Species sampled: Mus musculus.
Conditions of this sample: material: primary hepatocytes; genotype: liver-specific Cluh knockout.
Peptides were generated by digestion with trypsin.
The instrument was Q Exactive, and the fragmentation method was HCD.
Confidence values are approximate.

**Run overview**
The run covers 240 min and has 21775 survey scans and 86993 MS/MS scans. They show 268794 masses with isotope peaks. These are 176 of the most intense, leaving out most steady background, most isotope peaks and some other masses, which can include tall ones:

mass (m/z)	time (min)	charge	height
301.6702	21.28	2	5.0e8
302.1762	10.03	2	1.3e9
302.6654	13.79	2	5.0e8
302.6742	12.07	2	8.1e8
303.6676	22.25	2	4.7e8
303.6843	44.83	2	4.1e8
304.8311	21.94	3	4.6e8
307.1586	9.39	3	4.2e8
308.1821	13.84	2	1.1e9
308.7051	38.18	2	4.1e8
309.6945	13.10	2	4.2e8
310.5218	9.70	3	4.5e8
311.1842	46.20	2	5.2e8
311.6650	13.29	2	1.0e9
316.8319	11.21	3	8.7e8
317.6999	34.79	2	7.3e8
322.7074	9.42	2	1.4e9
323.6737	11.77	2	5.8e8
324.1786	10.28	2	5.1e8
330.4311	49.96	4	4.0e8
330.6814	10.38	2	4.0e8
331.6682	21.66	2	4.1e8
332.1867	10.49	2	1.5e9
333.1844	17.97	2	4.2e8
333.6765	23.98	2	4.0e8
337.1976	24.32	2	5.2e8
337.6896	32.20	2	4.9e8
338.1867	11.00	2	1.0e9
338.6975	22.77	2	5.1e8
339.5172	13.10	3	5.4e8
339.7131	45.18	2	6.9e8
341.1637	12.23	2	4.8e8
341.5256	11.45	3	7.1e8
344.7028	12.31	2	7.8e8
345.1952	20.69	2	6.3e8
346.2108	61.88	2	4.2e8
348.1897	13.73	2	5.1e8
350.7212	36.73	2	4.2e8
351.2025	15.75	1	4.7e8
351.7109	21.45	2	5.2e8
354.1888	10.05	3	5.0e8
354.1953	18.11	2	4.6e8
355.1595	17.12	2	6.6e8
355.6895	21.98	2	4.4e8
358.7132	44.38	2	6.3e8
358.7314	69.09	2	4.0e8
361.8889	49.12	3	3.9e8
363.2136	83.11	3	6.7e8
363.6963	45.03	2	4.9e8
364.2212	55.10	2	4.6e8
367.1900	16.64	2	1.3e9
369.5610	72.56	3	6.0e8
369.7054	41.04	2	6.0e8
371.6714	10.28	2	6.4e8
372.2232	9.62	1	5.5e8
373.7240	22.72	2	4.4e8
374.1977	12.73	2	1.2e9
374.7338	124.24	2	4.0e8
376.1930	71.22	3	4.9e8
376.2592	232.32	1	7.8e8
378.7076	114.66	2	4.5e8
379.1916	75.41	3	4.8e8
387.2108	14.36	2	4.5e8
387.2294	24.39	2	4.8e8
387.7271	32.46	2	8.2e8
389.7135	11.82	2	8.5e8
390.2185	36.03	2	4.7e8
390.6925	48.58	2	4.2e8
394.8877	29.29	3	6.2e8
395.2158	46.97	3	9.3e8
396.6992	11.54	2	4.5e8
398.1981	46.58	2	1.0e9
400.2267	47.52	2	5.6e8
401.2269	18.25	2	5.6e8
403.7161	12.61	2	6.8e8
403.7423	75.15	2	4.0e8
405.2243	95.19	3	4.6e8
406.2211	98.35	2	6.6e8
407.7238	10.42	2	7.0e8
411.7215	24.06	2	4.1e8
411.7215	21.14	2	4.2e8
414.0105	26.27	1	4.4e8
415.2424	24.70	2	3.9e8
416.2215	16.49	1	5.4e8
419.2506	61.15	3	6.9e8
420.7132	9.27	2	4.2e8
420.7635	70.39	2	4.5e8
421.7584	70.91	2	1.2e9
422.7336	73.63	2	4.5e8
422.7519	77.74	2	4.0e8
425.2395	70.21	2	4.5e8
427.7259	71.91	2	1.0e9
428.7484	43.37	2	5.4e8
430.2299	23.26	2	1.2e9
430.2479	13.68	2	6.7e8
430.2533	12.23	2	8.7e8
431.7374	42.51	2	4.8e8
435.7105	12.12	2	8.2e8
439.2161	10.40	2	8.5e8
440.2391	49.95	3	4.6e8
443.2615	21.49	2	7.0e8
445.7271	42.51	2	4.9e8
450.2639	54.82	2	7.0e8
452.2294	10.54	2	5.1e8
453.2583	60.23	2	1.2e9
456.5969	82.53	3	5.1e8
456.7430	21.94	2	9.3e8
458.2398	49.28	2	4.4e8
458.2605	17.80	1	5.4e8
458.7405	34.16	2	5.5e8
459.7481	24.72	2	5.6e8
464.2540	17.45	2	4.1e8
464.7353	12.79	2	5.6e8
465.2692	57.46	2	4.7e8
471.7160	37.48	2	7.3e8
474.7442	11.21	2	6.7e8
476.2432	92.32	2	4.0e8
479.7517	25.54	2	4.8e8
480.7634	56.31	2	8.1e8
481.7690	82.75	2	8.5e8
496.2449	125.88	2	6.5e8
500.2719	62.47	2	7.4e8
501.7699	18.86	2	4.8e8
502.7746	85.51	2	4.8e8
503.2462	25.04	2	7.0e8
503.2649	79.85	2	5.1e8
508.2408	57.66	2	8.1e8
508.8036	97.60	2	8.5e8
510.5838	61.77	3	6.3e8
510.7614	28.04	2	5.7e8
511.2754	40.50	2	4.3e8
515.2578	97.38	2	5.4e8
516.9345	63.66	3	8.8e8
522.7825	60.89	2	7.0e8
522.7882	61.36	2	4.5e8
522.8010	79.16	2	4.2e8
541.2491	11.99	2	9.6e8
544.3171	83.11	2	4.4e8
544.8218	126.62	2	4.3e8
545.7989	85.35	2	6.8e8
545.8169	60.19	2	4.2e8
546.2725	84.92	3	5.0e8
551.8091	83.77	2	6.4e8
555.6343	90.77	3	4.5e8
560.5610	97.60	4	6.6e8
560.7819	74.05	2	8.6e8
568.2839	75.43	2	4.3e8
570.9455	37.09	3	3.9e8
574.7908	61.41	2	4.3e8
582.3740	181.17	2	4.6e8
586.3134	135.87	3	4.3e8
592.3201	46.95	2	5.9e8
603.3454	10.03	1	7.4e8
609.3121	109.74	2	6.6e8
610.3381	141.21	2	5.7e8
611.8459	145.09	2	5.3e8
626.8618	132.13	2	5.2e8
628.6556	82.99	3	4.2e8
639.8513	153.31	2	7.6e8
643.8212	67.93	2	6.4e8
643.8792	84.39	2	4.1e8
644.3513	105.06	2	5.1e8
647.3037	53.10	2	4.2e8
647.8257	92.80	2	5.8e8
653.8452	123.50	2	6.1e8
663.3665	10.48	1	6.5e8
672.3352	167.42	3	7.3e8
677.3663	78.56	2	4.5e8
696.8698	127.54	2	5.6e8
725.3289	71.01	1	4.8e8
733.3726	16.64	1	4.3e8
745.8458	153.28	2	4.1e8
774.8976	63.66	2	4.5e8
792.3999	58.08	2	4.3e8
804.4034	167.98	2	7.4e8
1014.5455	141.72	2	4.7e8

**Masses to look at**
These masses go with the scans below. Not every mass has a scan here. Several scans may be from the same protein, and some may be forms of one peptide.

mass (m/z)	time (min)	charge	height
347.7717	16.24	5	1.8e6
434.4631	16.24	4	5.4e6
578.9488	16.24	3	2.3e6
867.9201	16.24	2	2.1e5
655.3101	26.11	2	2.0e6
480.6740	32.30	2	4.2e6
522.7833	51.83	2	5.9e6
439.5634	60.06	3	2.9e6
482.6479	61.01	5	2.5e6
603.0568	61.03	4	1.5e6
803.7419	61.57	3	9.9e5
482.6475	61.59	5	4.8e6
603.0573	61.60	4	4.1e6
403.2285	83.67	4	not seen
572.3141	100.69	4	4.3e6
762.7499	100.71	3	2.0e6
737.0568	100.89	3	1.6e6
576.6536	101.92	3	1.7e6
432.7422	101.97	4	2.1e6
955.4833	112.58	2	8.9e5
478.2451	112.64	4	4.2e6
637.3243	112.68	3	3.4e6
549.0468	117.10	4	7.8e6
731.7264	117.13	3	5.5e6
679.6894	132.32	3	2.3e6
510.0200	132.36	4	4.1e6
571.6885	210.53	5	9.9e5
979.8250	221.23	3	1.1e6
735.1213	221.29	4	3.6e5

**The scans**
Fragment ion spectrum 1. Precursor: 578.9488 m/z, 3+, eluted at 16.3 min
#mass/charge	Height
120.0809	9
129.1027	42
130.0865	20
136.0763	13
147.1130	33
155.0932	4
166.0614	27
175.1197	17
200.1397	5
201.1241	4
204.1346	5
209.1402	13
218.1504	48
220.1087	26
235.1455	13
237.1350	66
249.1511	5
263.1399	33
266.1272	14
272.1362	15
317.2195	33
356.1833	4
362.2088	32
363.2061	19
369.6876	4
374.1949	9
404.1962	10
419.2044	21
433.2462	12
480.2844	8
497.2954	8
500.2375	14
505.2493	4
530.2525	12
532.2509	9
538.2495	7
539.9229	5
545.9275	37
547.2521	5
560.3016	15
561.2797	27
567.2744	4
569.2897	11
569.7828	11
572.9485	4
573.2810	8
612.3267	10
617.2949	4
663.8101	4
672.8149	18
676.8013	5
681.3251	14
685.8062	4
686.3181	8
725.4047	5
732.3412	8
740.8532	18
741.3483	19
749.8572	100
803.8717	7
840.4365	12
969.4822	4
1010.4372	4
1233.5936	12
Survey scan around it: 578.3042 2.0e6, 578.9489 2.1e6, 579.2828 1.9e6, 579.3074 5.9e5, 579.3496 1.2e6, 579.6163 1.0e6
Fragment ions: y1-H2O at 129.1027 | y1-NH3 at 130.0865 | Y immonium at 136.0763 | y1 at 147.1130 | y2 at 204.1346 | a2 at 209.1402 | b2 at 237.1350 | y4++ at 249.1511 | int HQ at 266.1272 | int DR at 272.1362 | b3-H2O at 356.1833 | y6++ at 363.2061 | b3 at 374.1949 | y4 at 497.2954 | y12+++ at 500.2375 | y13+++ at 545.9275 | p-H2O+++ at 572.9485 | p-NH3+++ at 573.2810 | y5 at 612.3267 | y10++ at 617.2949 | y11-NH3++ at 672.8149 | y11++ at 681.3251 | y6 at 725.4047 | y12-H2O++ at 740.8532 | y12-NH3++ at 741.3483 | y12++ at 749.8572 | y7 at 840.4365 | y8 at 969.4822 | b8 at 1010.4372 | y10 at 1233.5936
Leading candidate: VHHQTYEDIDRHGK (near certain)
From: Small ribosomal subunit protein mS22 (Mrps22, Q9CXW2)

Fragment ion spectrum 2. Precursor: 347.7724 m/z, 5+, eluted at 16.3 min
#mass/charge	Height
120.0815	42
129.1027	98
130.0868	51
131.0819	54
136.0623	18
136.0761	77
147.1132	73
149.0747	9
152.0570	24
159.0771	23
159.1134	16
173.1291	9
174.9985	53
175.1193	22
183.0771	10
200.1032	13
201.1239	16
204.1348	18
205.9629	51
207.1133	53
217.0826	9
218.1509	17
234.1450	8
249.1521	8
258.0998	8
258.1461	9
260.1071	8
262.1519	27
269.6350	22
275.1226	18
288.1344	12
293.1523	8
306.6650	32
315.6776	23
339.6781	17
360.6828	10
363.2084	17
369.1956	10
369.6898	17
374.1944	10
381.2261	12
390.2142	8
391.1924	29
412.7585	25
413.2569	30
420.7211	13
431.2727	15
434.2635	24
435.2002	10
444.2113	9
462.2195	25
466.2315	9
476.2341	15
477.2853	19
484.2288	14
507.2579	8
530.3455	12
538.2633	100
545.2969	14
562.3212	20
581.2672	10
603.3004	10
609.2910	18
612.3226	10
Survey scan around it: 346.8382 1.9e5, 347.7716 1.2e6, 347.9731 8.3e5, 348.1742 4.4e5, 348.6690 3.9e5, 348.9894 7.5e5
The same neutral mass as scan 1, in a different charge state and at about the same time. Shared peaks include that scan's b3, y1, y2, y4++, y5 and y6++.
Fragment ions: y1-H2O at 129.1027 | y1-NH3 at 130.0868 | Y immonium at 136.0761 | y1 at 147.1132 | y2 at 204.1348 | y4++ at 249.1521 | b5-H2O++ at 293.1523 | y5++ at 306.6650 | y6++ at 363.2084 | b3 at 374.1944 | y7++ at 420.7211 | y8-H2O++ at 476.2341 | b5 at 603.3004 | y5 at 612.3226
Leading candidate: VHHQTYEDIDRHGK (near certain)
From: Small ribosomal subunit protein mS22 (Mrps22, Q9CXW2)

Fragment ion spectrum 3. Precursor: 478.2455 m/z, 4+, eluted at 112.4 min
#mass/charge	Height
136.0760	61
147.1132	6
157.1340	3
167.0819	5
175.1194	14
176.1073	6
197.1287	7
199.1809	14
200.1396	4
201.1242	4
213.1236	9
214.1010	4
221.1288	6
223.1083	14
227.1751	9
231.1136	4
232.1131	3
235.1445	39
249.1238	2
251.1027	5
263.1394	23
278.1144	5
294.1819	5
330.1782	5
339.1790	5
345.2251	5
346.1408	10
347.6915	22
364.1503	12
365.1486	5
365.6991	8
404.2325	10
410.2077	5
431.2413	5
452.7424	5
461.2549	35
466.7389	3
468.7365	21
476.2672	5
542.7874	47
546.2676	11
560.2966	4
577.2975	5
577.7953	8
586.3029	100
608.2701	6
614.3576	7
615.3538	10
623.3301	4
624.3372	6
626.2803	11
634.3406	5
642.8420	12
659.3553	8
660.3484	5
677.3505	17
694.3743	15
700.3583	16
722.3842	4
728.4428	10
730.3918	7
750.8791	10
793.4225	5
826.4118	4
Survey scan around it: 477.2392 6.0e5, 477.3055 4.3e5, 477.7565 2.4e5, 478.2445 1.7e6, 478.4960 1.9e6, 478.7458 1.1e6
Fragment ions: Y immonium at 136.0760 | y1 at 175.1194 | int IS at 201.1242 | int FT-CO at 221.1288 | int SY-CO at 223.1083 | int FT-H2O at 231.1136 | a2 at 235.1445 | int FT at 249.1238 | int SY at 251.1027 | b2 at 263.1394 | int YN at 278.1144 | y5-NH3++ at 339.1790 | int FTD-H2O at 346.1408 | y5++ at 347.6915 | int FTD at 364.1503 | int SYN at 365.1486 | y6++ at 404.2325 | b3 at 410.2077 | y7-NH3++ at 452.7424 | y7++ at 461.2549 | y8++ at 542.7874 | y9-H2O++ at 577.2975 | y9-NH3++ at 577.7953 | y9++ at 586.3029 | b5-H2O at 608.2701 | b5 at 626.2803 | y10++ at 642.8420 | y5-NH3 at 677.3505 | y5 at 694.3743 | y11++ at 700.3583 | y12++ at 750.8791
Leading candidate: YVFTDISYNIPHRER (near certain)
From: Small ribosomal subunit protein mS22 (Mrps22, Q9CXW2)

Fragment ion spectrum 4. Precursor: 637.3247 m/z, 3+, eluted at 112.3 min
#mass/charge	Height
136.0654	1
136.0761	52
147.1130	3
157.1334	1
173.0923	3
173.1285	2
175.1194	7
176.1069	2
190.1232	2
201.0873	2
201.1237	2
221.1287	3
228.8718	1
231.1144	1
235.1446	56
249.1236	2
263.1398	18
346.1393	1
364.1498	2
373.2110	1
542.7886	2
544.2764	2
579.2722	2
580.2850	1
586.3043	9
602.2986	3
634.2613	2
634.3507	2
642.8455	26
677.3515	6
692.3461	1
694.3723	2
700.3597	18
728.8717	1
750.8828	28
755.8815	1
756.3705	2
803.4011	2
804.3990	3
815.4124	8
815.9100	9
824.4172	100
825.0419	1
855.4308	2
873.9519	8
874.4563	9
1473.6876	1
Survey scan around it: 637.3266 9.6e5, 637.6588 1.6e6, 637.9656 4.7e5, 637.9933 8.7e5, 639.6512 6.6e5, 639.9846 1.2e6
The same neutral mass as scan 3, in a different charge state and at about the same time. The peaks in common include scan 3's b2, y1, y5, y8++, y9++, y10++, y11++ and y12++.
Fragment ions: Y immonium at 136.0761 | int IS-CO at 173.1285 | y1 at 175.1194 | int IS at 201.1237 | int FT-CO at 221.1287 | int FT-H2O at 231.1144 | a2 at 235.1446 | int FT at 249.1236 | b2 at 263.1398 | int FTD-H2O at 346.1393 | int FTD at 364.1498 | y8++ at 542.7886 | y9++ at 586.3043 | y10++ at 642.8455 | y5-NH3 at 677.3515 | y5 at 694.3723 | y11++ at 700.3597 | y12++ at 750.8828 | y13-H2O++ at 815.4124 | y13-NH3++ at 815.9100 | y13++ at 824.4172 | y14++ at 873.9519 | y14++ isotope at 874.4563
Leading candidate: YVFTDISYNIPHRER (near certain)
From: Small ribosomal subunit protein mS22 (Mrps22, Q9CXW2)

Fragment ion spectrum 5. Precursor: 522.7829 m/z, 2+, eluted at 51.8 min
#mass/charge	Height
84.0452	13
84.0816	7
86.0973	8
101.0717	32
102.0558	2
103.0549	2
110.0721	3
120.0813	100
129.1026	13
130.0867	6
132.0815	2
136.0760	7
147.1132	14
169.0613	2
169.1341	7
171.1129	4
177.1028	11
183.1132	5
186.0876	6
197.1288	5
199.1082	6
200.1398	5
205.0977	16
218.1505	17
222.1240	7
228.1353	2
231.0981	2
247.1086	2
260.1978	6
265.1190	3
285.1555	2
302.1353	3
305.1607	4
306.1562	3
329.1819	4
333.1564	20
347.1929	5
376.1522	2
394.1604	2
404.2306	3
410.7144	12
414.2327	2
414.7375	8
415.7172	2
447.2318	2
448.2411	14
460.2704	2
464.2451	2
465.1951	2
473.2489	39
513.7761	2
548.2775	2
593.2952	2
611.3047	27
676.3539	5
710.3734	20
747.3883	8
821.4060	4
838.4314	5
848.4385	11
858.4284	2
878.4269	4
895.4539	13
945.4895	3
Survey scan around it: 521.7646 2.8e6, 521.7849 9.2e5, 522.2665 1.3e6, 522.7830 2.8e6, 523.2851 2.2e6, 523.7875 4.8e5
Fragment ions: E-H2O immonium at 84.0452 | K-NH3 immonium at 84.0816 | L/I immonium at 86.0973 | E immonium at 102.0558 | y1-H2O at 129.1026 | y1-NH3 at 130.0867 | y1 at 147.1132 | a2 at 169.1341 | b2 at 197.1288 | y2 at 260.1978 | y8-H2O++ at 415.7172 | y9-H2O++ at 464.2451 | y9++ at 473.2489 | p-H2O++ at 513.7761 | y6 at 676.3539 | y7 at 747.3883 | y8 at 848.4385 | y9 at 945.4895
Leading candidate: VPTASEAELK (near certain)
From: Lactosylceramide alpha-2,3-sialyltransferase (St3gal5, O88829)
Likely co-fragmented peptide: FGQVYTEAK/2 at m/z 521.76, with b2 at 205.0977 | y2 at 218.1505 | b3 at 333.1564 | y3 at 347.1929 | y4 at 448.2411 | y5 at 611.3047 | y6 at 710.3734 | y7 at 838.4314 | y8 at 895.4539

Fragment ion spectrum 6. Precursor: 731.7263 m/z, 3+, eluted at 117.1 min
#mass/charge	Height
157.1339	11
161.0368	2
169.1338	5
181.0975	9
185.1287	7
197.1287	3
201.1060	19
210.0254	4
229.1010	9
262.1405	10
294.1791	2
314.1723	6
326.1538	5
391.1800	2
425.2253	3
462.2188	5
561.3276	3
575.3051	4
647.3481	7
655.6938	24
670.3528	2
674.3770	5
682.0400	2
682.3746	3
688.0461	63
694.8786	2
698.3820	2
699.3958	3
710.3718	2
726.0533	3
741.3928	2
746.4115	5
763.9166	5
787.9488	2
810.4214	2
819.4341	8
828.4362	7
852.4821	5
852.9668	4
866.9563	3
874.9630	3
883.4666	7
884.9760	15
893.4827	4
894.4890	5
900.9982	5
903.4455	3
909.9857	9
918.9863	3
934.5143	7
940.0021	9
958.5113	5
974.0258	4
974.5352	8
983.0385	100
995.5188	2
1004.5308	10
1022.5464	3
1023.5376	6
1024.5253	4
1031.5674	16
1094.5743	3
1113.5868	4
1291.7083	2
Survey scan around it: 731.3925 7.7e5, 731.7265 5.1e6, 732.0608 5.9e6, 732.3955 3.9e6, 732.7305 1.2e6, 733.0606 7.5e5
Fragment ions: int LA-CO at 157.1339 | int PV-CO at 169.1338 | int LA at 185.1287 | int PV at 197.1287 | a2 at 201.1060 | b2 at 229.1010 | y2 at 262.1405 | int LAE at 314.1723 | b3 at 326.1538 | y3 at 391.1800 | b4 at 425.2253 | y4 at 462.2188 | y5 at 575.3051 | y17+++ at 655.6938 | y6 at 674.3770 | y18+++ at 688.0461 | y12++ at 699.3958 | p-NH3+++ at 726.0533 | y13++ at 763.9166 | y14-H2O++ at 819.4341 | y14++ at 828.4362 | y15++ at 884.9760 | b16-NH3++ at 893.4827 | y8 at 903.4455 | y16++ at 934.5143 | y17-H2O++ at 974.0258 | y17-NH3++ at 974.5352 | y17++ at 983.0385 | y18++ at 1031.5674 | y10 at 1113.5868
Leading candidate: MPPVLEERKPINDVLAEDK (near certain)
From: Small ribosomal subunit protein mS22 (Mrps22, Q9CXW2)

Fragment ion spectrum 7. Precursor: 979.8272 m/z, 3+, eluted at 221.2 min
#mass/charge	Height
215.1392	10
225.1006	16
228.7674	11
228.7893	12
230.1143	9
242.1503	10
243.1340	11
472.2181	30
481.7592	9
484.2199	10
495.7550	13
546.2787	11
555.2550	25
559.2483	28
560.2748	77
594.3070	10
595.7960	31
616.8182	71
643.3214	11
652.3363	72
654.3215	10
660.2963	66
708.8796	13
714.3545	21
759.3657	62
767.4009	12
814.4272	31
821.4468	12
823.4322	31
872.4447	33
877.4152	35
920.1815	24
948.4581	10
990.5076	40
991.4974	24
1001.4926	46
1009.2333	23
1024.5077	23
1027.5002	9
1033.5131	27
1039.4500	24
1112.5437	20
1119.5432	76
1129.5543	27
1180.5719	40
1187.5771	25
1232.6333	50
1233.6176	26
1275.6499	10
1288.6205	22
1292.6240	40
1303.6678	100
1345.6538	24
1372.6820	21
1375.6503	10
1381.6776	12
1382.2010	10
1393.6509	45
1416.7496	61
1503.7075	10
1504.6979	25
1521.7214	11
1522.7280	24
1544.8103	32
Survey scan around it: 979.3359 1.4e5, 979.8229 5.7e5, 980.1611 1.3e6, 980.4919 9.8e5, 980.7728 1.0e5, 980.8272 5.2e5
Fragment ions: int IE-CO at 215.1392 | int SH at 225.1006 | y3-H2O at 230.1143 | int LQ at 242.1503 | int IE at 243.1340 | y5 at 472.2181 | b9++ at 495.7550 | y6 at 559.2483 | b10++ at 560.2748 | b11++ at 616.8182 | b6 at 643.3214 | b12++ at 652.3363 | y7 at 660.2963 | b13++ at 708.8796 | b7 at 714.3545 | y8 at 759.3657 | b15-H2O++ at 814.4272 | b15++ at 823.4322 | y9 at 872.4447 | b8 at 877.4152 | b9 at 990.5076 | y10 at 1001.4926 | b18-H2O++ at 1024.5077 | b18++ at 1033.5131 | b10 at 1119.5432 | y11 at 1129.5543 | b11 at 1232.6333 | b22++ at 1233.6176 | y12 at 1292.6240 | b12 at 1303.6678 | b25-NH3++ at 1372.6820 | y13-H2O at 1375.6503 | y13 at 1393.6509 | b13 at 1416.7496 | y14-H2O at 1503.7075 | y14-NH3 at 1504.6979 | y14 at 1521.7214 | b14 at 1544.8103
Leading candidate: TEAQRGAYIELALQTYQEIVTSHSAAS (near certain)
From: Small ribosomal subunit protein mS22 (Mrps22, Q9CXW2)

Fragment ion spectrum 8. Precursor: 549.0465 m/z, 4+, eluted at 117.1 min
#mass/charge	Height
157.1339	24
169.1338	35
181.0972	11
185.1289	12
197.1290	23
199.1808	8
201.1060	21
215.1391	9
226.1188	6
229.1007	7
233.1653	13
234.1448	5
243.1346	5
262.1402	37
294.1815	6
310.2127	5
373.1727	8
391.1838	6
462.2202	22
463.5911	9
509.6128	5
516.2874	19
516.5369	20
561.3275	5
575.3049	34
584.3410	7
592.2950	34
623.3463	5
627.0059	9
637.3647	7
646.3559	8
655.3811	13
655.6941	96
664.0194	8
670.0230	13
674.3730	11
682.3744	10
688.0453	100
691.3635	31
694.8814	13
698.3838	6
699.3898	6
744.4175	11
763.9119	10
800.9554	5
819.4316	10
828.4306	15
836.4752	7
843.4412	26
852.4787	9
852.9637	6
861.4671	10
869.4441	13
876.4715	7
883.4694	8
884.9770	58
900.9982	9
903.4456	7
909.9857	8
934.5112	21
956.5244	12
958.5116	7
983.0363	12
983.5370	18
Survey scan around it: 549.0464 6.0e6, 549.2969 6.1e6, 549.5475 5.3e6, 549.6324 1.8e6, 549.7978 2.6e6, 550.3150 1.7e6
Same neutral mass as scan 6, at another charge and at about the same time. Shared peaks include scan 6's y12++, y13++, y14++, y15++, y16++, y17++, y17+++ and y18+++.
Fragment ions: int LA-CO at 157.1339 | int PV-CO at 169.1338 | int LA at 185.1289 | int PV at 197.1290 | a2 at 201.1060 | int LE-CO at 215.1391 | b2 at 229.1007 | int LE at 243.1346 | y2 at 262.1402 | int PPV at 294.1815 | int PVL at 310.2127 | y3-H2O at 373.1727 | y3 at 391.1838 | y4 at 462.2202 | y13+++ at 509.6128 | y18++++ at 516.2874 | y18++++ isotope at 516.5369 | y5 at 575.3049 | y16+++ at 623.3463 | y17+++ at 655.6941 | y6 at 674.3730 | y18+++ at 688.0453 | y12++ at 699.3898 | y13++ at 763.9119 | y14-H2O++ at 819.4316 | y14++ at 828.4306 | y15-NH3++ at 876.4715 | y15++ at 884.9770 | y8 at 903.4456 | y16++ at 934.5112 | y17++ at 983.0363 | y17++ isotope at 983.5370
Leading candidate: MPPVLEERKPINDVLAEDK (near certain)
From: Small ribosomal subunit protein mS22 (Mrps22, Q9CXW2)
Likely co-fragmented peptide: KADIGVAMGIVGSDVSK/3 at m/z 549.63, with y2 at 234.1448 | b6 at 584.3410 | y6 at 592.2950 | b7 at 655.3811 | y7 at 691.3635 | b9 at 843.4412 | y9 at 861.4671 | b10 at 956.5244

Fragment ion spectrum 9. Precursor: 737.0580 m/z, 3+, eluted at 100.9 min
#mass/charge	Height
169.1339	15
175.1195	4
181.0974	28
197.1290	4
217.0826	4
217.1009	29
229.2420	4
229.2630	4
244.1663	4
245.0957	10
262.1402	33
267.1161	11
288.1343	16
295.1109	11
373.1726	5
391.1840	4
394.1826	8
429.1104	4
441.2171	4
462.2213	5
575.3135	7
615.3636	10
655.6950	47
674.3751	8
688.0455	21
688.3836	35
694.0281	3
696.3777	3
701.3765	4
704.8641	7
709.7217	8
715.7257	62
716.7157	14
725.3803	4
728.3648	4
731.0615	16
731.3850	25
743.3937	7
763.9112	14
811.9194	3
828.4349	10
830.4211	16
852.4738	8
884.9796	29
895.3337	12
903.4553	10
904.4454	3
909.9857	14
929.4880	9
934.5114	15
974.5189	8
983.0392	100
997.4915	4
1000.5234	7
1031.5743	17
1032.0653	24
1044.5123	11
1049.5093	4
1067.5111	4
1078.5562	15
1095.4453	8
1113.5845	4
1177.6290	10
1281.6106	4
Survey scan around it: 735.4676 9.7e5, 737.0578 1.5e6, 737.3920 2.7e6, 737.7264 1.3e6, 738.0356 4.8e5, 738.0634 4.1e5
Compared with scan 6, the neutral mass is about 16.00 Da heavier. The peaks in common include that scan's y13++, y14++, y15++, y16++, y17++, y17+++, y18++ and y18+++. Moved by the same mass: that scan's b2 to 245.0957, b4 to 441.2171.
Fragment ions: int PV-CO at 169.1339 | b2-CH4SO at 181.0974 | int PV at 197.1290 | a2 at 217.1009 | b2 at 245.0957 | y2 at 262.1402 | y3-H2O at 373.1726 | y3 at 391.1840 | b4 at 441.2171 | y4 at 462.2213 | y5 at 575.3135 | y17+++ at 655.6950 | y6 at 674.3751 | y18+++ at 688.0455 | y18+++ isotope at 688.3836 | p-CH4SO+++ at 715.7257 | p-H2O+++ at 731.0615 | p-NH3+++ at 731.3850 | y13++ at 763.9112 | y14++ at 828.4349 | y15++ at 884.9796 | y8 at 903.4553 | b16++ at 909.9857 | y16++ at 934.5114 | b17++ at 974.5189 | y17++ at 983.0392 | y18++ at 1031.5743 | y10 at 1113.5845
Leading candidate: M[+15.9949]PPVLEERKPINDVLAEDK (near certain)
From: Small ribosomal subunit protein mS22 (Mrps22, Q9CXW2)

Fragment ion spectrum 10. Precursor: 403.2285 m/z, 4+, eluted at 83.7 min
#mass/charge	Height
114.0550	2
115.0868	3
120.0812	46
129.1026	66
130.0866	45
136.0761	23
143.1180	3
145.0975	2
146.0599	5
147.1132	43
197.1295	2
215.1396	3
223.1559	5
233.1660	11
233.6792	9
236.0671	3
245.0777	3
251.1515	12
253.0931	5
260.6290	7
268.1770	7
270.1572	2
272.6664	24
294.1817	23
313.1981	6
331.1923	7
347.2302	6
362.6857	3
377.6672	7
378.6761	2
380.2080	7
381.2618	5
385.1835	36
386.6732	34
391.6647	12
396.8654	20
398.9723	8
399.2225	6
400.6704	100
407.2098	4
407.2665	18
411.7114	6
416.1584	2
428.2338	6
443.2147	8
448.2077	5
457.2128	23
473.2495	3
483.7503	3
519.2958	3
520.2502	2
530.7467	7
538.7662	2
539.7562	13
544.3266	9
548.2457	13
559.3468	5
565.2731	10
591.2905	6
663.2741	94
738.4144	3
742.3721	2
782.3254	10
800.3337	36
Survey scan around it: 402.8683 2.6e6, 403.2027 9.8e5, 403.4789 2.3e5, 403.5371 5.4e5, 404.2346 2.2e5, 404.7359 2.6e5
Fragment ions: y1-H2O at 129.1026 | y1-NH3 at 130.0866 | y1 at 147.1132 | b2-NH3 at 268.1770 | y3 at 347.2302 | y6-H2O++ at 362.6857 | b3-NH3 at 381.2618 | p-NH3++++ at 398.9723 | p-NH3++++ isotope at 399.2225 | y7++ at 428.2338 | y8-H2O++ at 483.7503 | b6-NH3 at 738.4144 | y6 at 742.3721
Leading candidate: KRILDEIEEHSIK (very likely)
From: Septin-2 (Septin2, P42208)

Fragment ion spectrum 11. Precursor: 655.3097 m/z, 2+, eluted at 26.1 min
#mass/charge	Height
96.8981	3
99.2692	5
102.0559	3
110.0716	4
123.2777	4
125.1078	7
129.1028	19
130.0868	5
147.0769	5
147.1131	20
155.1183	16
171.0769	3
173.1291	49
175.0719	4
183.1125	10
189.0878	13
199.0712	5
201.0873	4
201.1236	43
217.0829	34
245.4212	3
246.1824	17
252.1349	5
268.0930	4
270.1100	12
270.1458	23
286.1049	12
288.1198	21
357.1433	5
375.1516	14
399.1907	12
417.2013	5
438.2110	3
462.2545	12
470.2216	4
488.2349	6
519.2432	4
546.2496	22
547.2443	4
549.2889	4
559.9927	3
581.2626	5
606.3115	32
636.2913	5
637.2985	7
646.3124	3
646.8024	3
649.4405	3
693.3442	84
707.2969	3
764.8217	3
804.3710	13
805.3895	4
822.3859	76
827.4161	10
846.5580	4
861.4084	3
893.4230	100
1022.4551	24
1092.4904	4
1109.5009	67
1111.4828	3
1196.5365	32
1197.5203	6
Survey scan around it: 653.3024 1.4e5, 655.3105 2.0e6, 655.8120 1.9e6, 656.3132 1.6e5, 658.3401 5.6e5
Fragment ions: E immonium at 102.0559 | y1-H2O at 129.1028 | y1-NH3 at 130.0868 | int SS-CO at 147.0769 | y1 at 147.1131 | a2 at 173.1291 | int SS at 175.0719 | b2-H2O at 183.1125 | int SE-CO at 189.0878 | int SE-H2O at 199.0712 | int EA at 201.0873 | b2 at 201.1236 | int SE at 217.0829 | y2 at 246.1824 | int SEA-H2O at 270.1100 | b3-H2O at 270.1458 | int SEA at 288.1198 | int SSEA at 375.1516 | b4-H2O at 399.1907 | b4 at 417.2013 | y9-H2O++ at 438.2110 | y4 at 462.2545 | b5-H2O at 470.2216 | b5 at 488.2349 | y11-H2O++ at 546.2496 | y5 at 549.2889 | y6 at 606.3115 | p-H2O++ at 646.3124 | p-NH3++ at 646.8024 | y7 at 693.3442 | y8-H2O at 804.3710 | y8 at 822.3859 | y9 at 893.4230 | y10 at 1022.4551 | y11 at 1109.5009 | y12 at 1196.5365
Leading candidate: LSSEAESGSSEVK (near certain)
From: Small ribosomal subunit protein mS22 (Mrps22, Q9CXW2)

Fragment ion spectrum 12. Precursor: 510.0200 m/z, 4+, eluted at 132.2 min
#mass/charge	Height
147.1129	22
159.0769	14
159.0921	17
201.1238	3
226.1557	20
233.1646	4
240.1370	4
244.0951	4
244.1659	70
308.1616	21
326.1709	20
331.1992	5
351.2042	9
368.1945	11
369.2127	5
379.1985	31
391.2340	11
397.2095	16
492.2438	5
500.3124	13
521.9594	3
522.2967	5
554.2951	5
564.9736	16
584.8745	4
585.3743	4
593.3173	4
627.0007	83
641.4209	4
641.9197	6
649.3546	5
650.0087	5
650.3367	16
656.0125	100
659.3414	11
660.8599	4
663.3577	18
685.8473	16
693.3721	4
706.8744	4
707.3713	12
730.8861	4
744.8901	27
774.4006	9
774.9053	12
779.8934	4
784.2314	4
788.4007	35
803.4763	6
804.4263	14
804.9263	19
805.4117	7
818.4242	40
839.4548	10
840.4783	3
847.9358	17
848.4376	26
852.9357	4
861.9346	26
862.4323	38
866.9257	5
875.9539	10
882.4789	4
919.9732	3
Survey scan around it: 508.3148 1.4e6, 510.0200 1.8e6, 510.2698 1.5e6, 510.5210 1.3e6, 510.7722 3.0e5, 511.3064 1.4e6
Fragment ions: y1 at 147.1129 | b2 at 159.0769 | W immonium at 159.0921 | y2-H2O at 226.1557 | y2 at 244.1659 | y3 at 391.2340 | y12+++ at 521.9594 | y12+++ isotope at 522.2967 | y4 at 554.2951 | y13+++ at 564.9736 | y14+++ at 627.0007 | y15+++ at 656.0125 | b11++ at 685.8473
Leading candidate: ASWEERDRVIQIYFPK (near certain)
From: Small ribosomal subunit protein mS22 (Mrps22, Q9CXW2)

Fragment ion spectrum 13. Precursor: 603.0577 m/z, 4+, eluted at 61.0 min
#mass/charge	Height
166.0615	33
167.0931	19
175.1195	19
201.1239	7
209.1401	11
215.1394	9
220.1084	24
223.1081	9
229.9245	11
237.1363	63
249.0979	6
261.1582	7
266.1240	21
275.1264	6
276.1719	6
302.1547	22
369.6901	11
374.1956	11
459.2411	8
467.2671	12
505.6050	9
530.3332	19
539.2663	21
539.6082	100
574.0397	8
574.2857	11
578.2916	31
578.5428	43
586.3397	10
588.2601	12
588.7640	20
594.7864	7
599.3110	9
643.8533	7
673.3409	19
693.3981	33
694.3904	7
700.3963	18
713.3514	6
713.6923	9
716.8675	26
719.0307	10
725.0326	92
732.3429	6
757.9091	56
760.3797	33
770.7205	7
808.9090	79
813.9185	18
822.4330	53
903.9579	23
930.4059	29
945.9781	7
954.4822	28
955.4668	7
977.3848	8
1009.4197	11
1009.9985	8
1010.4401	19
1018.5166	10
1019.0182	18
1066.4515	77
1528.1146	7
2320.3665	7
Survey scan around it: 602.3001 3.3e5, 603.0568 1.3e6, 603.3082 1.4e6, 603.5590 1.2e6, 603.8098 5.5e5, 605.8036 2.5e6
Against scan 2, this peptide measures about 674.38 Da heavier. Recurring here: scan 2's b3. Moved by the same mass, divided by the ion's charge: scan 2's y4++ to 586.3397 (y9++ here), y5++ to 643.8533 (y10++ here), y6++ to 700.3963 (y11++ here), y7++ to 757.9091 (y12++ here).
Fragment ions: y1 at 175.1195 | a2 at 209.1401 | b2 at 237.1363 | int HQ at 266.1240 | int HH at 275.1264 | b5++ at 302.1547 | b3 at 374.1956 | y11+++ at 467.2671 | y12+++ at 505.6050 | y4 at 530.3332 | y18++++ at 578.2916 | y18++++ isotope at 578.5428 | y9++ at 586.3397 | y10++ at 643.8533 | y5 at 693.3981 | y11++ at 700.3963 | y17+++ at 725.0326 | y12++ at 757.9091 | y18+++ at 770.7205 | y13-NH3++ at 813.9185 | y13++ at 822.4330 | y14++ at 903.9579 | y15-NH3++ at 945.9781 | y15++ at 954.4822 | y16-NH3++ at 1009.9985 | b8 at 1010.4401 | y16++ at 1018.5166 | y16++ isotope at 1019.0182
Leading candidate: VHHQTYEDIDRHGKYELLR (near certain)
From: Small ribosomal subunit protein mS22 (Mrps22, Q9CXW2)

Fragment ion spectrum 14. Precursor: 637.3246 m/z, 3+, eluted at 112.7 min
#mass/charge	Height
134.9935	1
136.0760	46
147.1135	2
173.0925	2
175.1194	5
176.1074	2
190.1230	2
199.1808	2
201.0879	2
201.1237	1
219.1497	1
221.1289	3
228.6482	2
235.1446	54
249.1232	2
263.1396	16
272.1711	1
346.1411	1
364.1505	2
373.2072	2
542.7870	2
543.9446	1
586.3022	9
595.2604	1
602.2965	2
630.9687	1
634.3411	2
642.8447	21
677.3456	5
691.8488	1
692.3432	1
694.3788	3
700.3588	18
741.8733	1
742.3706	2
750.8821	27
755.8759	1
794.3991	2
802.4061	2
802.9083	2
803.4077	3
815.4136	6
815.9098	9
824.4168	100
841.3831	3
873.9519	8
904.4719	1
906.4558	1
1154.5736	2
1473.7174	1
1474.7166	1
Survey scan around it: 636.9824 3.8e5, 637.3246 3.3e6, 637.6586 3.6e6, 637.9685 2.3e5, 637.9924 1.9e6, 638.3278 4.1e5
The same precursor as scan 4 and at about the same time. The peaks in common include scan 4's y5, y8++, y9++, y10++, y11++, y12++, y13++ and y14++.
Fragment ions: Y immonium at 136.0760 | y1 at 175.1194 | int IS at 201.1237 | int FT-CO at 221.1289 | a2 at 235.1446 | int FT at 249.1232 | b2 at 263.1396 | int FTD-H2O at 346.1411 | int FTD at 364.1505 | y8++ at 542.7870 | y9++ at 586.3022 | y10++ at 642.8447 | y5-NH3 at 677.3456 | y11-NH3++ at 691.8488 | y5 at 694.3788 | y11++ at 700.3588 | y12-H2O++ at 741.8733 | y12-NH3++ at 742.3706 | y12++ at 750.8821 | y13-H2O++ at 815.4136 | y13-NH3++ at 815.9098 | y13++ at 824.4168 | y14++ at 873.9519 | y7-NH3 at 904.4719 | y9-NH3 at 1154.5736
Leading candidate: YVFTDISYNIPHRER (near certain)
From: Small ribosomal subunit protein mS22 (Mrps22, Q9CXW2)

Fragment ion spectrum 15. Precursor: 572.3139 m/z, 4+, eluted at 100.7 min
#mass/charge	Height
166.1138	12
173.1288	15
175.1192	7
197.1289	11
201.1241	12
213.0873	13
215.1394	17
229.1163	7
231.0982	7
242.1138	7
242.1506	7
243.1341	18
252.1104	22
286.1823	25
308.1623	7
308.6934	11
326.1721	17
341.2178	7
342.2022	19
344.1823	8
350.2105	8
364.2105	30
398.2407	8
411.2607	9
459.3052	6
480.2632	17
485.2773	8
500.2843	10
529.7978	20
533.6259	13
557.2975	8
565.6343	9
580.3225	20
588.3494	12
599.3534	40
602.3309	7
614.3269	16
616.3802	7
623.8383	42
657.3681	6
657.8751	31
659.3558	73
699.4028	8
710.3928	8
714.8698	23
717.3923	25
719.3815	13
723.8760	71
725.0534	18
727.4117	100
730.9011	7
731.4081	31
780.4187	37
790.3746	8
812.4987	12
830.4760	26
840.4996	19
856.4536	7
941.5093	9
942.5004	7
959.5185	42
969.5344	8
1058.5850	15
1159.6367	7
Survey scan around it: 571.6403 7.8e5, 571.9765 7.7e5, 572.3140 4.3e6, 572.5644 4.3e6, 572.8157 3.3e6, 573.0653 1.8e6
Fragment ions: int TV-CO at 173.1288 | int TV at 201.1241 | a2 at 215.1394 | int QI at 242.1506 | b2 at 243.1341 | int VQI at 341.2178 | int VEI at 342.2022 | b6++ at 364.2105 | y4 at 459.3052 | y8++ at 480.2632 | b8++ at 485.2773 | b4 at 500.2843 | y9++ at 529.7978 | y10++ at 580.3225 | y5 at 588.3494 | b5 at 599.3534 | y11++ at 623.8383 | y12++ at 659.3558 | b6-NH3 at 710.3928 | y13-H2O++ at 714.8698 | y6 at 717.3923 | y13++ at 723.8760 | y19+++ at 725.0534 | b6 at 727.4117 | y14++ at 780.4187 | a7 at 812.4987 | y7 at 830.4760 | b7 at 840.4996 | y8-H2O at 941.5093 | y8-NH3 at 942.5004 | y8 at 959.5185 | b8 at 969.5344 | y9 at 1058.5850 | y10 at 1159.6367
Leading candidate: IERTVQIEASTVEIEERGVK (near certain)
From: Septin-2 (Septin2, P42208)

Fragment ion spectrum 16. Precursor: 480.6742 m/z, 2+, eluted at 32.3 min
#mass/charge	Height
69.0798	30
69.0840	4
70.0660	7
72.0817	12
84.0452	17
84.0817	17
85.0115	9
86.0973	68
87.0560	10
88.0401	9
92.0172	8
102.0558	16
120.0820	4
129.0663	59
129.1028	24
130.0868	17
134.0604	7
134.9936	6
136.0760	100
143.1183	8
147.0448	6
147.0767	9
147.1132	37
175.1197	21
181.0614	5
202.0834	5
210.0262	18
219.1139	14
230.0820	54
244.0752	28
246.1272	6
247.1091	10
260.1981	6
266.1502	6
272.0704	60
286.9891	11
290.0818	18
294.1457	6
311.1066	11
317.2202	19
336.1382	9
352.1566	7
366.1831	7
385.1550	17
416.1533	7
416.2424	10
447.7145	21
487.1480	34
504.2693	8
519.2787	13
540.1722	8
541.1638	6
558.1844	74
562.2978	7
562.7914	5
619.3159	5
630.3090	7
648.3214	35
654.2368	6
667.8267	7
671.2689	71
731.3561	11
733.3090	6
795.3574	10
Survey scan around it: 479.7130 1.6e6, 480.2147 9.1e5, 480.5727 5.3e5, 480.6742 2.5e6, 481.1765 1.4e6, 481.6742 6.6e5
Fragment ions: none
Leading candidate: unknown

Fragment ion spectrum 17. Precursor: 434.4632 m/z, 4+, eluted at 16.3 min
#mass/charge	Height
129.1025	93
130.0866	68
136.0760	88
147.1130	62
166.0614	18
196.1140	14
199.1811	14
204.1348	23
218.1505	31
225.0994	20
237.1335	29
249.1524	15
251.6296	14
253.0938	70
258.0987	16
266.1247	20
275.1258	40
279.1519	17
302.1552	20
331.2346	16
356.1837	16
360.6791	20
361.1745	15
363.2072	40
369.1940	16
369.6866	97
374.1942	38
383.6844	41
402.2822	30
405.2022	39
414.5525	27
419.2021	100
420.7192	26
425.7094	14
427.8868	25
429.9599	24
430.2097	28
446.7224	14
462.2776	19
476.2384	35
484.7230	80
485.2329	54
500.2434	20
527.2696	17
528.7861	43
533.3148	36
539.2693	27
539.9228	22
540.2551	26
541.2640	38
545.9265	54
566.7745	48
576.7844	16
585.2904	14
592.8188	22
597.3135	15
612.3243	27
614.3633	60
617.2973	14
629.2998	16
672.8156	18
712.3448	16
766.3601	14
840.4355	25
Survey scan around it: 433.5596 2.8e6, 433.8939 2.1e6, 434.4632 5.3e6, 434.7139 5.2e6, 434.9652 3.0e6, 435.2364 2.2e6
The same neutral mass as scan 1, at another charge and at about the same time. Shared peaks include that scan's y2, y4++, y5, y6++, y7, y10++, y12+++ and y13+++.
Fragment ions: y1-H2O at 129.1025 | y1-NH3 at 130.0866 | Y immonium at 136.0760 | y1 at 147.1130 | y2 at 204.1348 | b2 at 237.1335 | y4++ at 249.1524 | b4++ at 251.6296 | int HQ at 266.1247 | int HH at 275.1258 | b5++ at 302.1552 | b3-H2O at 356.1837 | y6++ at 363.2072 | b3 at 374.1942 | b6++ at 383.6844 | y7++ at 420.7192 | p-H2O++++ at 429.9599 | p-NH3++++ at 430.2097 | y8-H2O++ at 476.2384 | y8++ at 485.2329 | y12+++ at 500.2434 | y13+++ at 545.9265 | y9++ at 566.7745 | b5-H2O at 585.2904 | y5 at 612.3243 | y10++ at 617.2973 | y11-NH3++ at 672.8156 | b6 at 766.3601 | y7 at 840.4355
Leading candidate: VHHQTYEDIDRHGK (near certain)
From: Small ribosomal subunit protein mS22 (Mrps22, Q9CXW2)

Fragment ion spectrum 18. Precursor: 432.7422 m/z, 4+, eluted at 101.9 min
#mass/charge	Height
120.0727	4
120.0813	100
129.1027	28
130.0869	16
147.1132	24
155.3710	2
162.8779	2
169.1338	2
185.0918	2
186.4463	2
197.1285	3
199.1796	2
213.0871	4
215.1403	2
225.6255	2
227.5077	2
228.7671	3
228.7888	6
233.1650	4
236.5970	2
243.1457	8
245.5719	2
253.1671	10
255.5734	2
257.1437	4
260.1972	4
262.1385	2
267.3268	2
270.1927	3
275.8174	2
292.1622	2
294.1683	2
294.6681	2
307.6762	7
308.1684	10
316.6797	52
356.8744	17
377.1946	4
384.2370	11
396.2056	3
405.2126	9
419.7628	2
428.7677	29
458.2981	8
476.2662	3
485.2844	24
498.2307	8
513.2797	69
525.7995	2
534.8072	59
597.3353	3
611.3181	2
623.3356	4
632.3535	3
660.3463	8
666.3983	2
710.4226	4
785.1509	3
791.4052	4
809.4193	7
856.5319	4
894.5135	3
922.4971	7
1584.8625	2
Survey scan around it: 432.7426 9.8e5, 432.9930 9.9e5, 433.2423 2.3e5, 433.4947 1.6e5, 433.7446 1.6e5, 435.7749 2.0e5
Fragment ions: F immonium at 120.0813 | y1-H2O at 129.1027 | y1-NH3 at 130.0869 | y1 at 147.1132 | int PD-CO at 185.0918 | int TL-H2O at 197.1285 | int PD at 213.0871 | int TL at 215.1403 | b2-NH3 at 253.1671 | b4++ at 257.1437 | y2 at 260.1972 | b2 at 270.1927 | y9+++ at 356.8744 | b3 at 384.2370 | y7-H2O++ at 419.7628 | y7++ at 428.7677 | y4 at 458.2981 | a4 at 485.2844 | int PDER at 498.2307 | b4 at 513.2797 | y9-H2O++ at 525.7995 | y9++ at 534.8072 | int PDERI at 611.3181 | a5 at 632.3535 | b5 at 660.3463 | y7 at 856.5319
Leading candidate: LRNEFPDERIPTLK (near certain)
From: Glycerophosphodiester phosphodiesterase 1 (Gde1, Q9JL56)

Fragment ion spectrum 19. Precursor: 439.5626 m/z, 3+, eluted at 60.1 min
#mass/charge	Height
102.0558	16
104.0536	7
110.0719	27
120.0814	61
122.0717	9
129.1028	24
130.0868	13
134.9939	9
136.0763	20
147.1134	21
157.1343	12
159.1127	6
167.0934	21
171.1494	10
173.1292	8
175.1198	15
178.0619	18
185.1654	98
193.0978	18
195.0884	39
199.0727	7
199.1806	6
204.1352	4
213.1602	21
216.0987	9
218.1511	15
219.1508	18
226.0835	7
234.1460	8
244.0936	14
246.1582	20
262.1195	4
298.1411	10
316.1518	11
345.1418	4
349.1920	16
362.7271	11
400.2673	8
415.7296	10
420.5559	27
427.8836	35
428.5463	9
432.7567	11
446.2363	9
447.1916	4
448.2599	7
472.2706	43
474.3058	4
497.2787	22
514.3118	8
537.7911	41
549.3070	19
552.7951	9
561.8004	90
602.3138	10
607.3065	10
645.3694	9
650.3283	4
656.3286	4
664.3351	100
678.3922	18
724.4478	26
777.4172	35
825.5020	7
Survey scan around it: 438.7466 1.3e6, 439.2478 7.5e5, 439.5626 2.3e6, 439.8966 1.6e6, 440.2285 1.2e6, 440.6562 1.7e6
Fragment ions: E immonium at 102.0558 | H immonium at 110.0719 | F immonium at 120.0814 | a2 at 167.0934 | y1 at 175.1198 | b2 at 195.0884 | y10+++ at 420.5559 | y7++ at 432.7567 | y4 at 474.3058 | y8++ at 497.2787 | y9-H2O++ at 552.7951 | y9++ at 561.8004
Leading candidate: GHEESFRVSLR (very likely)
From: H-2 class I histocompatibility antigen, Q8 alpha chain (H2-Q8, P14430)

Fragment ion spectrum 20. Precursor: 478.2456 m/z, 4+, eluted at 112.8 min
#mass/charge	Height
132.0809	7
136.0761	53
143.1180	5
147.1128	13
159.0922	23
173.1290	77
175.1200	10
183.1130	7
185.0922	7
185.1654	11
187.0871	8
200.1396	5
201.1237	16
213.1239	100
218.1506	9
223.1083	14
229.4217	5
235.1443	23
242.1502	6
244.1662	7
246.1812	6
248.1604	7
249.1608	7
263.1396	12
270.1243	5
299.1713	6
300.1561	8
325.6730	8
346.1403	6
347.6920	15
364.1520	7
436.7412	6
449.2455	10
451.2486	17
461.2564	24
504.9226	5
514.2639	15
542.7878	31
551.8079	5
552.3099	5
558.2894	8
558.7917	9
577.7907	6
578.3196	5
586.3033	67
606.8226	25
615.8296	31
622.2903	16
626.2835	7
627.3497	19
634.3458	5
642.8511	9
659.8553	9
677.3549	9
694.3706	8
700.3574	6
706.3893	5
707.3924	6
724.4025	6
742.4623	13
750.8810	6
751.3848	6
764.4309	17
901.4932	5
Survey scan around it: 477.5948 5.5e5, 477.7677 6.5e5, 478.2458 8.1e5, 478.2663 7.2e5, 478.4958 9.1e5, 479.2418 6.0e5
Same precursor as scan 3 and at about the same time. Recurring here: scan 3's y5, y5++, y7++, y8++, y9++, y10++, y11++ and y12++.
Fragment ions: Y immonium at 136.0761 | y1 at 175.1200 | a2 at 235.1443 | b2 at 263.1396 | int FTD-H2O at 346.1403 | y5++ at 347.6920 | int FTD at 364.1520 | y7++ at 461.2564 | y8++ at 542.7878 | y9-NH3++ at 577.7907 | y9++ at 586.3033 | b5 at 626.2835 | y10++ at 642.8511 | y5-NH3 at 677.3549 | y5 at 694.3706 | y11++ at 700.3574 | y12++ at 750.8810 | y12++ isotope at 751.3848
Leading candidate: YVFTDISYNIPHRER (near certain)
From: Small ribosomal subunit protein mS22 (Mrps22, Q9CXW2)

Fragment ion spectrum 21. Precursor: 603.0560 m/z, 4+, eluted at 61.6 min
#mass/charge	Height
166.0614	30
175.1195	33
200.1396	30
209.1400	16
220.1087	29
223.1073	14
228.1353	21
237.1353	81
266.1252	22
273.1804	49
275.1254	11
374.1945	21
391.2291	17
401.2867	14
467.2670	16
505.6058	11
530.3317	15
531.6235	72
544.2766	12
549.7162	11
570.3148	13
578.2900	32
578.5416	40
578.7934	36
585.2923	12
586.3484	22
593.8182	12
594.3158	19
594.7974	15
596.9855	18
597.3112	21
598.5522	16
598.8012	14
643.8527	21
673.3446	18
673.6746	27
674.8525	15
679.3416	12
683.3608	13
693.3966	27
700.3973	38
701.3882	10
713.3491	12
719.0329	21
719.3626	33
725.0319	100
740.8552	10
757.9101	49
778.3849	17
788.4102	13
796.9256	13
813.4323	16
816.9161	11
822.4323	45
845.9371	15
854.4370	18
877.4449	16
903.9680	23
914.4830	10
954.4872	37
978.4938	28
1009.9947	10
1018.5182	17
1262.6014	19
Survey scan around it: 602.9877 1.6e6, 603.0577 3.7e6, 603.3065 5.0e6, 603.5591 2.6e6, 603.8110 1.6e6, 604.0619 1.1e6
Same precursor as scan 13. Recurring here: that scan's y12++, y12+++, y13++, y14++, y15++, y16++, y17+++ and y18++++.
Fragment ions: y1 at 175.1195 | a2 at 209.1400 | b2 at 237.1353 | int HQ at 266.1252 | int HH at 275.1254 | b3 at 374.1945 | y9+++ at 391.2291 | y3 at 401.2867 | y11+++ at 467.2670 | y12+++ at 505.6058 | y4 at 530.3317 | y18++++ at 578.2900 | y18++++ isotope at 578.5416 | y18++++ 2nd isotope at 578.7934 | b5-H2O at 585.2923 | p-H2O++++ at 598.5522 | p-NH3++++ at 598.8012 | y10++ at 643.8527 | y16+++ at 679.3416 | y5 at 693.3966 | y11++ at 700.3973 | y17+++ at 725.0319 | y12++ at 757.9101 | y13-H2O++ at 813.4323 | y13++ at 822.4323 | y14++ at 903.9680 | y15++ at 954.4872 | y16-NH3++ at 1009.9947 | y16++ at 1018.5182
Leading candidate: VHHQTYEDIDRHGKYELLR (near certain)
From: Small ribosomal subunit protein mS22 (Mrps22, Q9CXW2)

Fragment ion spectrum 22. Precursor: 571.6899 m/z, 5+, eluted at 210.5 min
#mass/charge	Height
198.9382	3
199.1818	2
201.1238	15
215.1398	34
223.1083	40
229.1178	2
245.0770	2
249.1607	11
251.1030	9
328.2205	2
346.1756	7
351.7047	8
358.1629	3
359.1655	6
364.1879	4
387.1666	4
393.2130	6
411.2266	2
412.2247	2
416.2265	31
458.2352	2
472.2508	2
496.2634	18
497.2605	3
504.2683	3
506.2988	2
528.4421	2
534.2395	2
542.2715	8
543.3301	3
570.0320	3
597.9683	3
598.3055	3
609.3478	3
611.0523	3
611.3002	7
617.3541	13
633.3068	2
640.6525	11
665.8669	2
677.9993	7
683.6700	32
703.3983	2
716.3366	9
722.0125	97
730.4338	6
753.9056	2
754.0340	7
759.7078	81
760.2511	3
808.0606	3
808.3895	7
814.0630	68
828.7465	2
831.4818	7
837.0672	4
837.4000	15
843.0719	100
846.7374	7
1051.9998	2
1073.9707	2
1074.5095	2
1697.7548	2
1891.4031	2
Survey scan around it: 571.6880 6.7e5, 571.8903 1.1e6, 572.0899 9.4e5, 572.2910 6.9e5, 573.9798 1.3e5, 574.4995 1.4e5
Fragment ions: int IS at 201.1238 | b2 at 215.1398 | int SY-CO at 223.1083 | int ID at 229.1178 | int DE at 245.0770 | int SY at 251.1030 | b3 at 328.2205 | int ISY-H2O at 346.1756 | y6++ at 351.7047 | int IDE at 358.1629 | int ISY at 364.1879 | y7++ at 416.2265 | y9++ at 542.2715 | y14+++ at 597.9683 | y14+++ isotope at 598.3055 | y15+++ at 640.6525 | y16+++ at 683.6700 | y17+++ at 722.0125 | y18+++ at 759.7078 | y19+++ at 814.0630 | y20+++ at 843.0719
Leading candidate: TIISYIDEQFERYLHDESGLNRR (very likely)
From: Septin-2 (Septin2, P42208)

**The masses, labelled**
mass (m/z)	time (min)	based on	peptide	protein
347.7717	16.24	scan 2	VHHQTYEDIDRHGK	Mrps22
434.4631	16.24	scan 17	VHHQTYEDIDRHGK	Mrps22
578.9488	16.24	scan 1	VHHQTYEDIDRHGK	Mrps22
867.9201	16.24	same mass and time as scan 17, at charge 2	VHHQTYEDIDRHGK	Mrps22
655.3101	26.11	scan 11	LSSEAESGSSEVK	Mrps22
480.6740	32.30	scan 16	not assigned	-
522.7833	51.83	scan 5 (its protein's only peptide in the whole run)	VPTASEAELK	St3gal5 (rests on one peptide)
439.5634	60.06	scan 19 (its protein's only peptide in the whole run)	GHEESFRVSLR	H2-Q8 (rests on one peptide)
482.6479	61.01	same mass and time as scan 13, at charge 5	VHHQTYEDIDRHGKYELLR	Mrps22
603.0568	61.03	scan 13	VHHQTYEDIDRHGKYELLR	Mrps22
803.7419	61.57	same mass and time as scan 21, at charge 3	VHHQTYEDIDRHGKYELLR	Mrps22
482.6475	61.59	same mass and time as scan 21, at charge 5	VHHQTYEDIDRHGKYELLR	Mrps22
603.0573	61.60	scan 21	VHHQTYEDIDRHGKYELLR	Mrps22
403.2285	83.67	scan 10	KRILDEIEEHSIK	Septin2
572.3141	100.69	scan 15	IERTVQIEASTVEIEERGVK	Septin2
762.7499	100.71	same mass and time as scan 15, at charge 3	IERTVQIEASTVEIEERGVK	Septin2
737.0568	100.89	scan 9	M[+15.9949]PPVLEERKPINDVLAEDK	Mrps22
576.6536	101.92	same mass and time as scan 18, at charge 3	LRNEFPDERIPTLK	Gde1
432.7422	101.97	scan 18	LRNEFPDERIPTLK	Gde1
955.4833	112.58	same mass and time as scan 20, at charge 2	YVFTDISYNIPHRER	Mrps22
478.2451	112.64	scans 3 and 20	YVFTDISYNIPHRER	Mrps22
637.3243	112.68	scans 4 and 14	YVFTDISYNIPHRER	Mrps22
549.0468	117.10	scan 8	MPPVLEERKPINDVLAEDK	Mrps22
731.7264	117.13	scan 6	MPPVLEERKPINDVLAEDK	Mrps22
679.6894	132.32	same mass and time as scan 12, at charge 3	ASWEERDRVIQIYFPK	Mrps22
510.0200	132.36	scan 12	ASWEERDRVIQIYFPK	Mrps22
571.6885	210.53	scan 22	TIISYIDEQFERYLHDESGLNRR	Septin2
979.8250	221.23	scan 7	TEAQRGAYIELALQTYQEIVTSHSAAS	Mrps22
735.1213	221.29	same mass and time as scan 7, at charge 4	TEAQRGAYIELALQTYQEIVTSHSAAS	Mrps22

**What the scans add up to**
- Scans 1, 2, 3, 4, 6, 7, 8, 9, 11, 12, 13, 14, 17, 20 and 21: 7 peptides of Small ribosomal subunit protein mS22 (Mrps22, Q9CXW2). These scans cover residues 53-65, 127-145, 155-169, 183-198, 244-262 and 333-359 of its 359 residues.
- Scans 10, 15 and 22: 3 peptides of Septin-2 (Septin2, P42208). These scans cover residues 75-94, 117-139 and 197-209 of its 361 residues.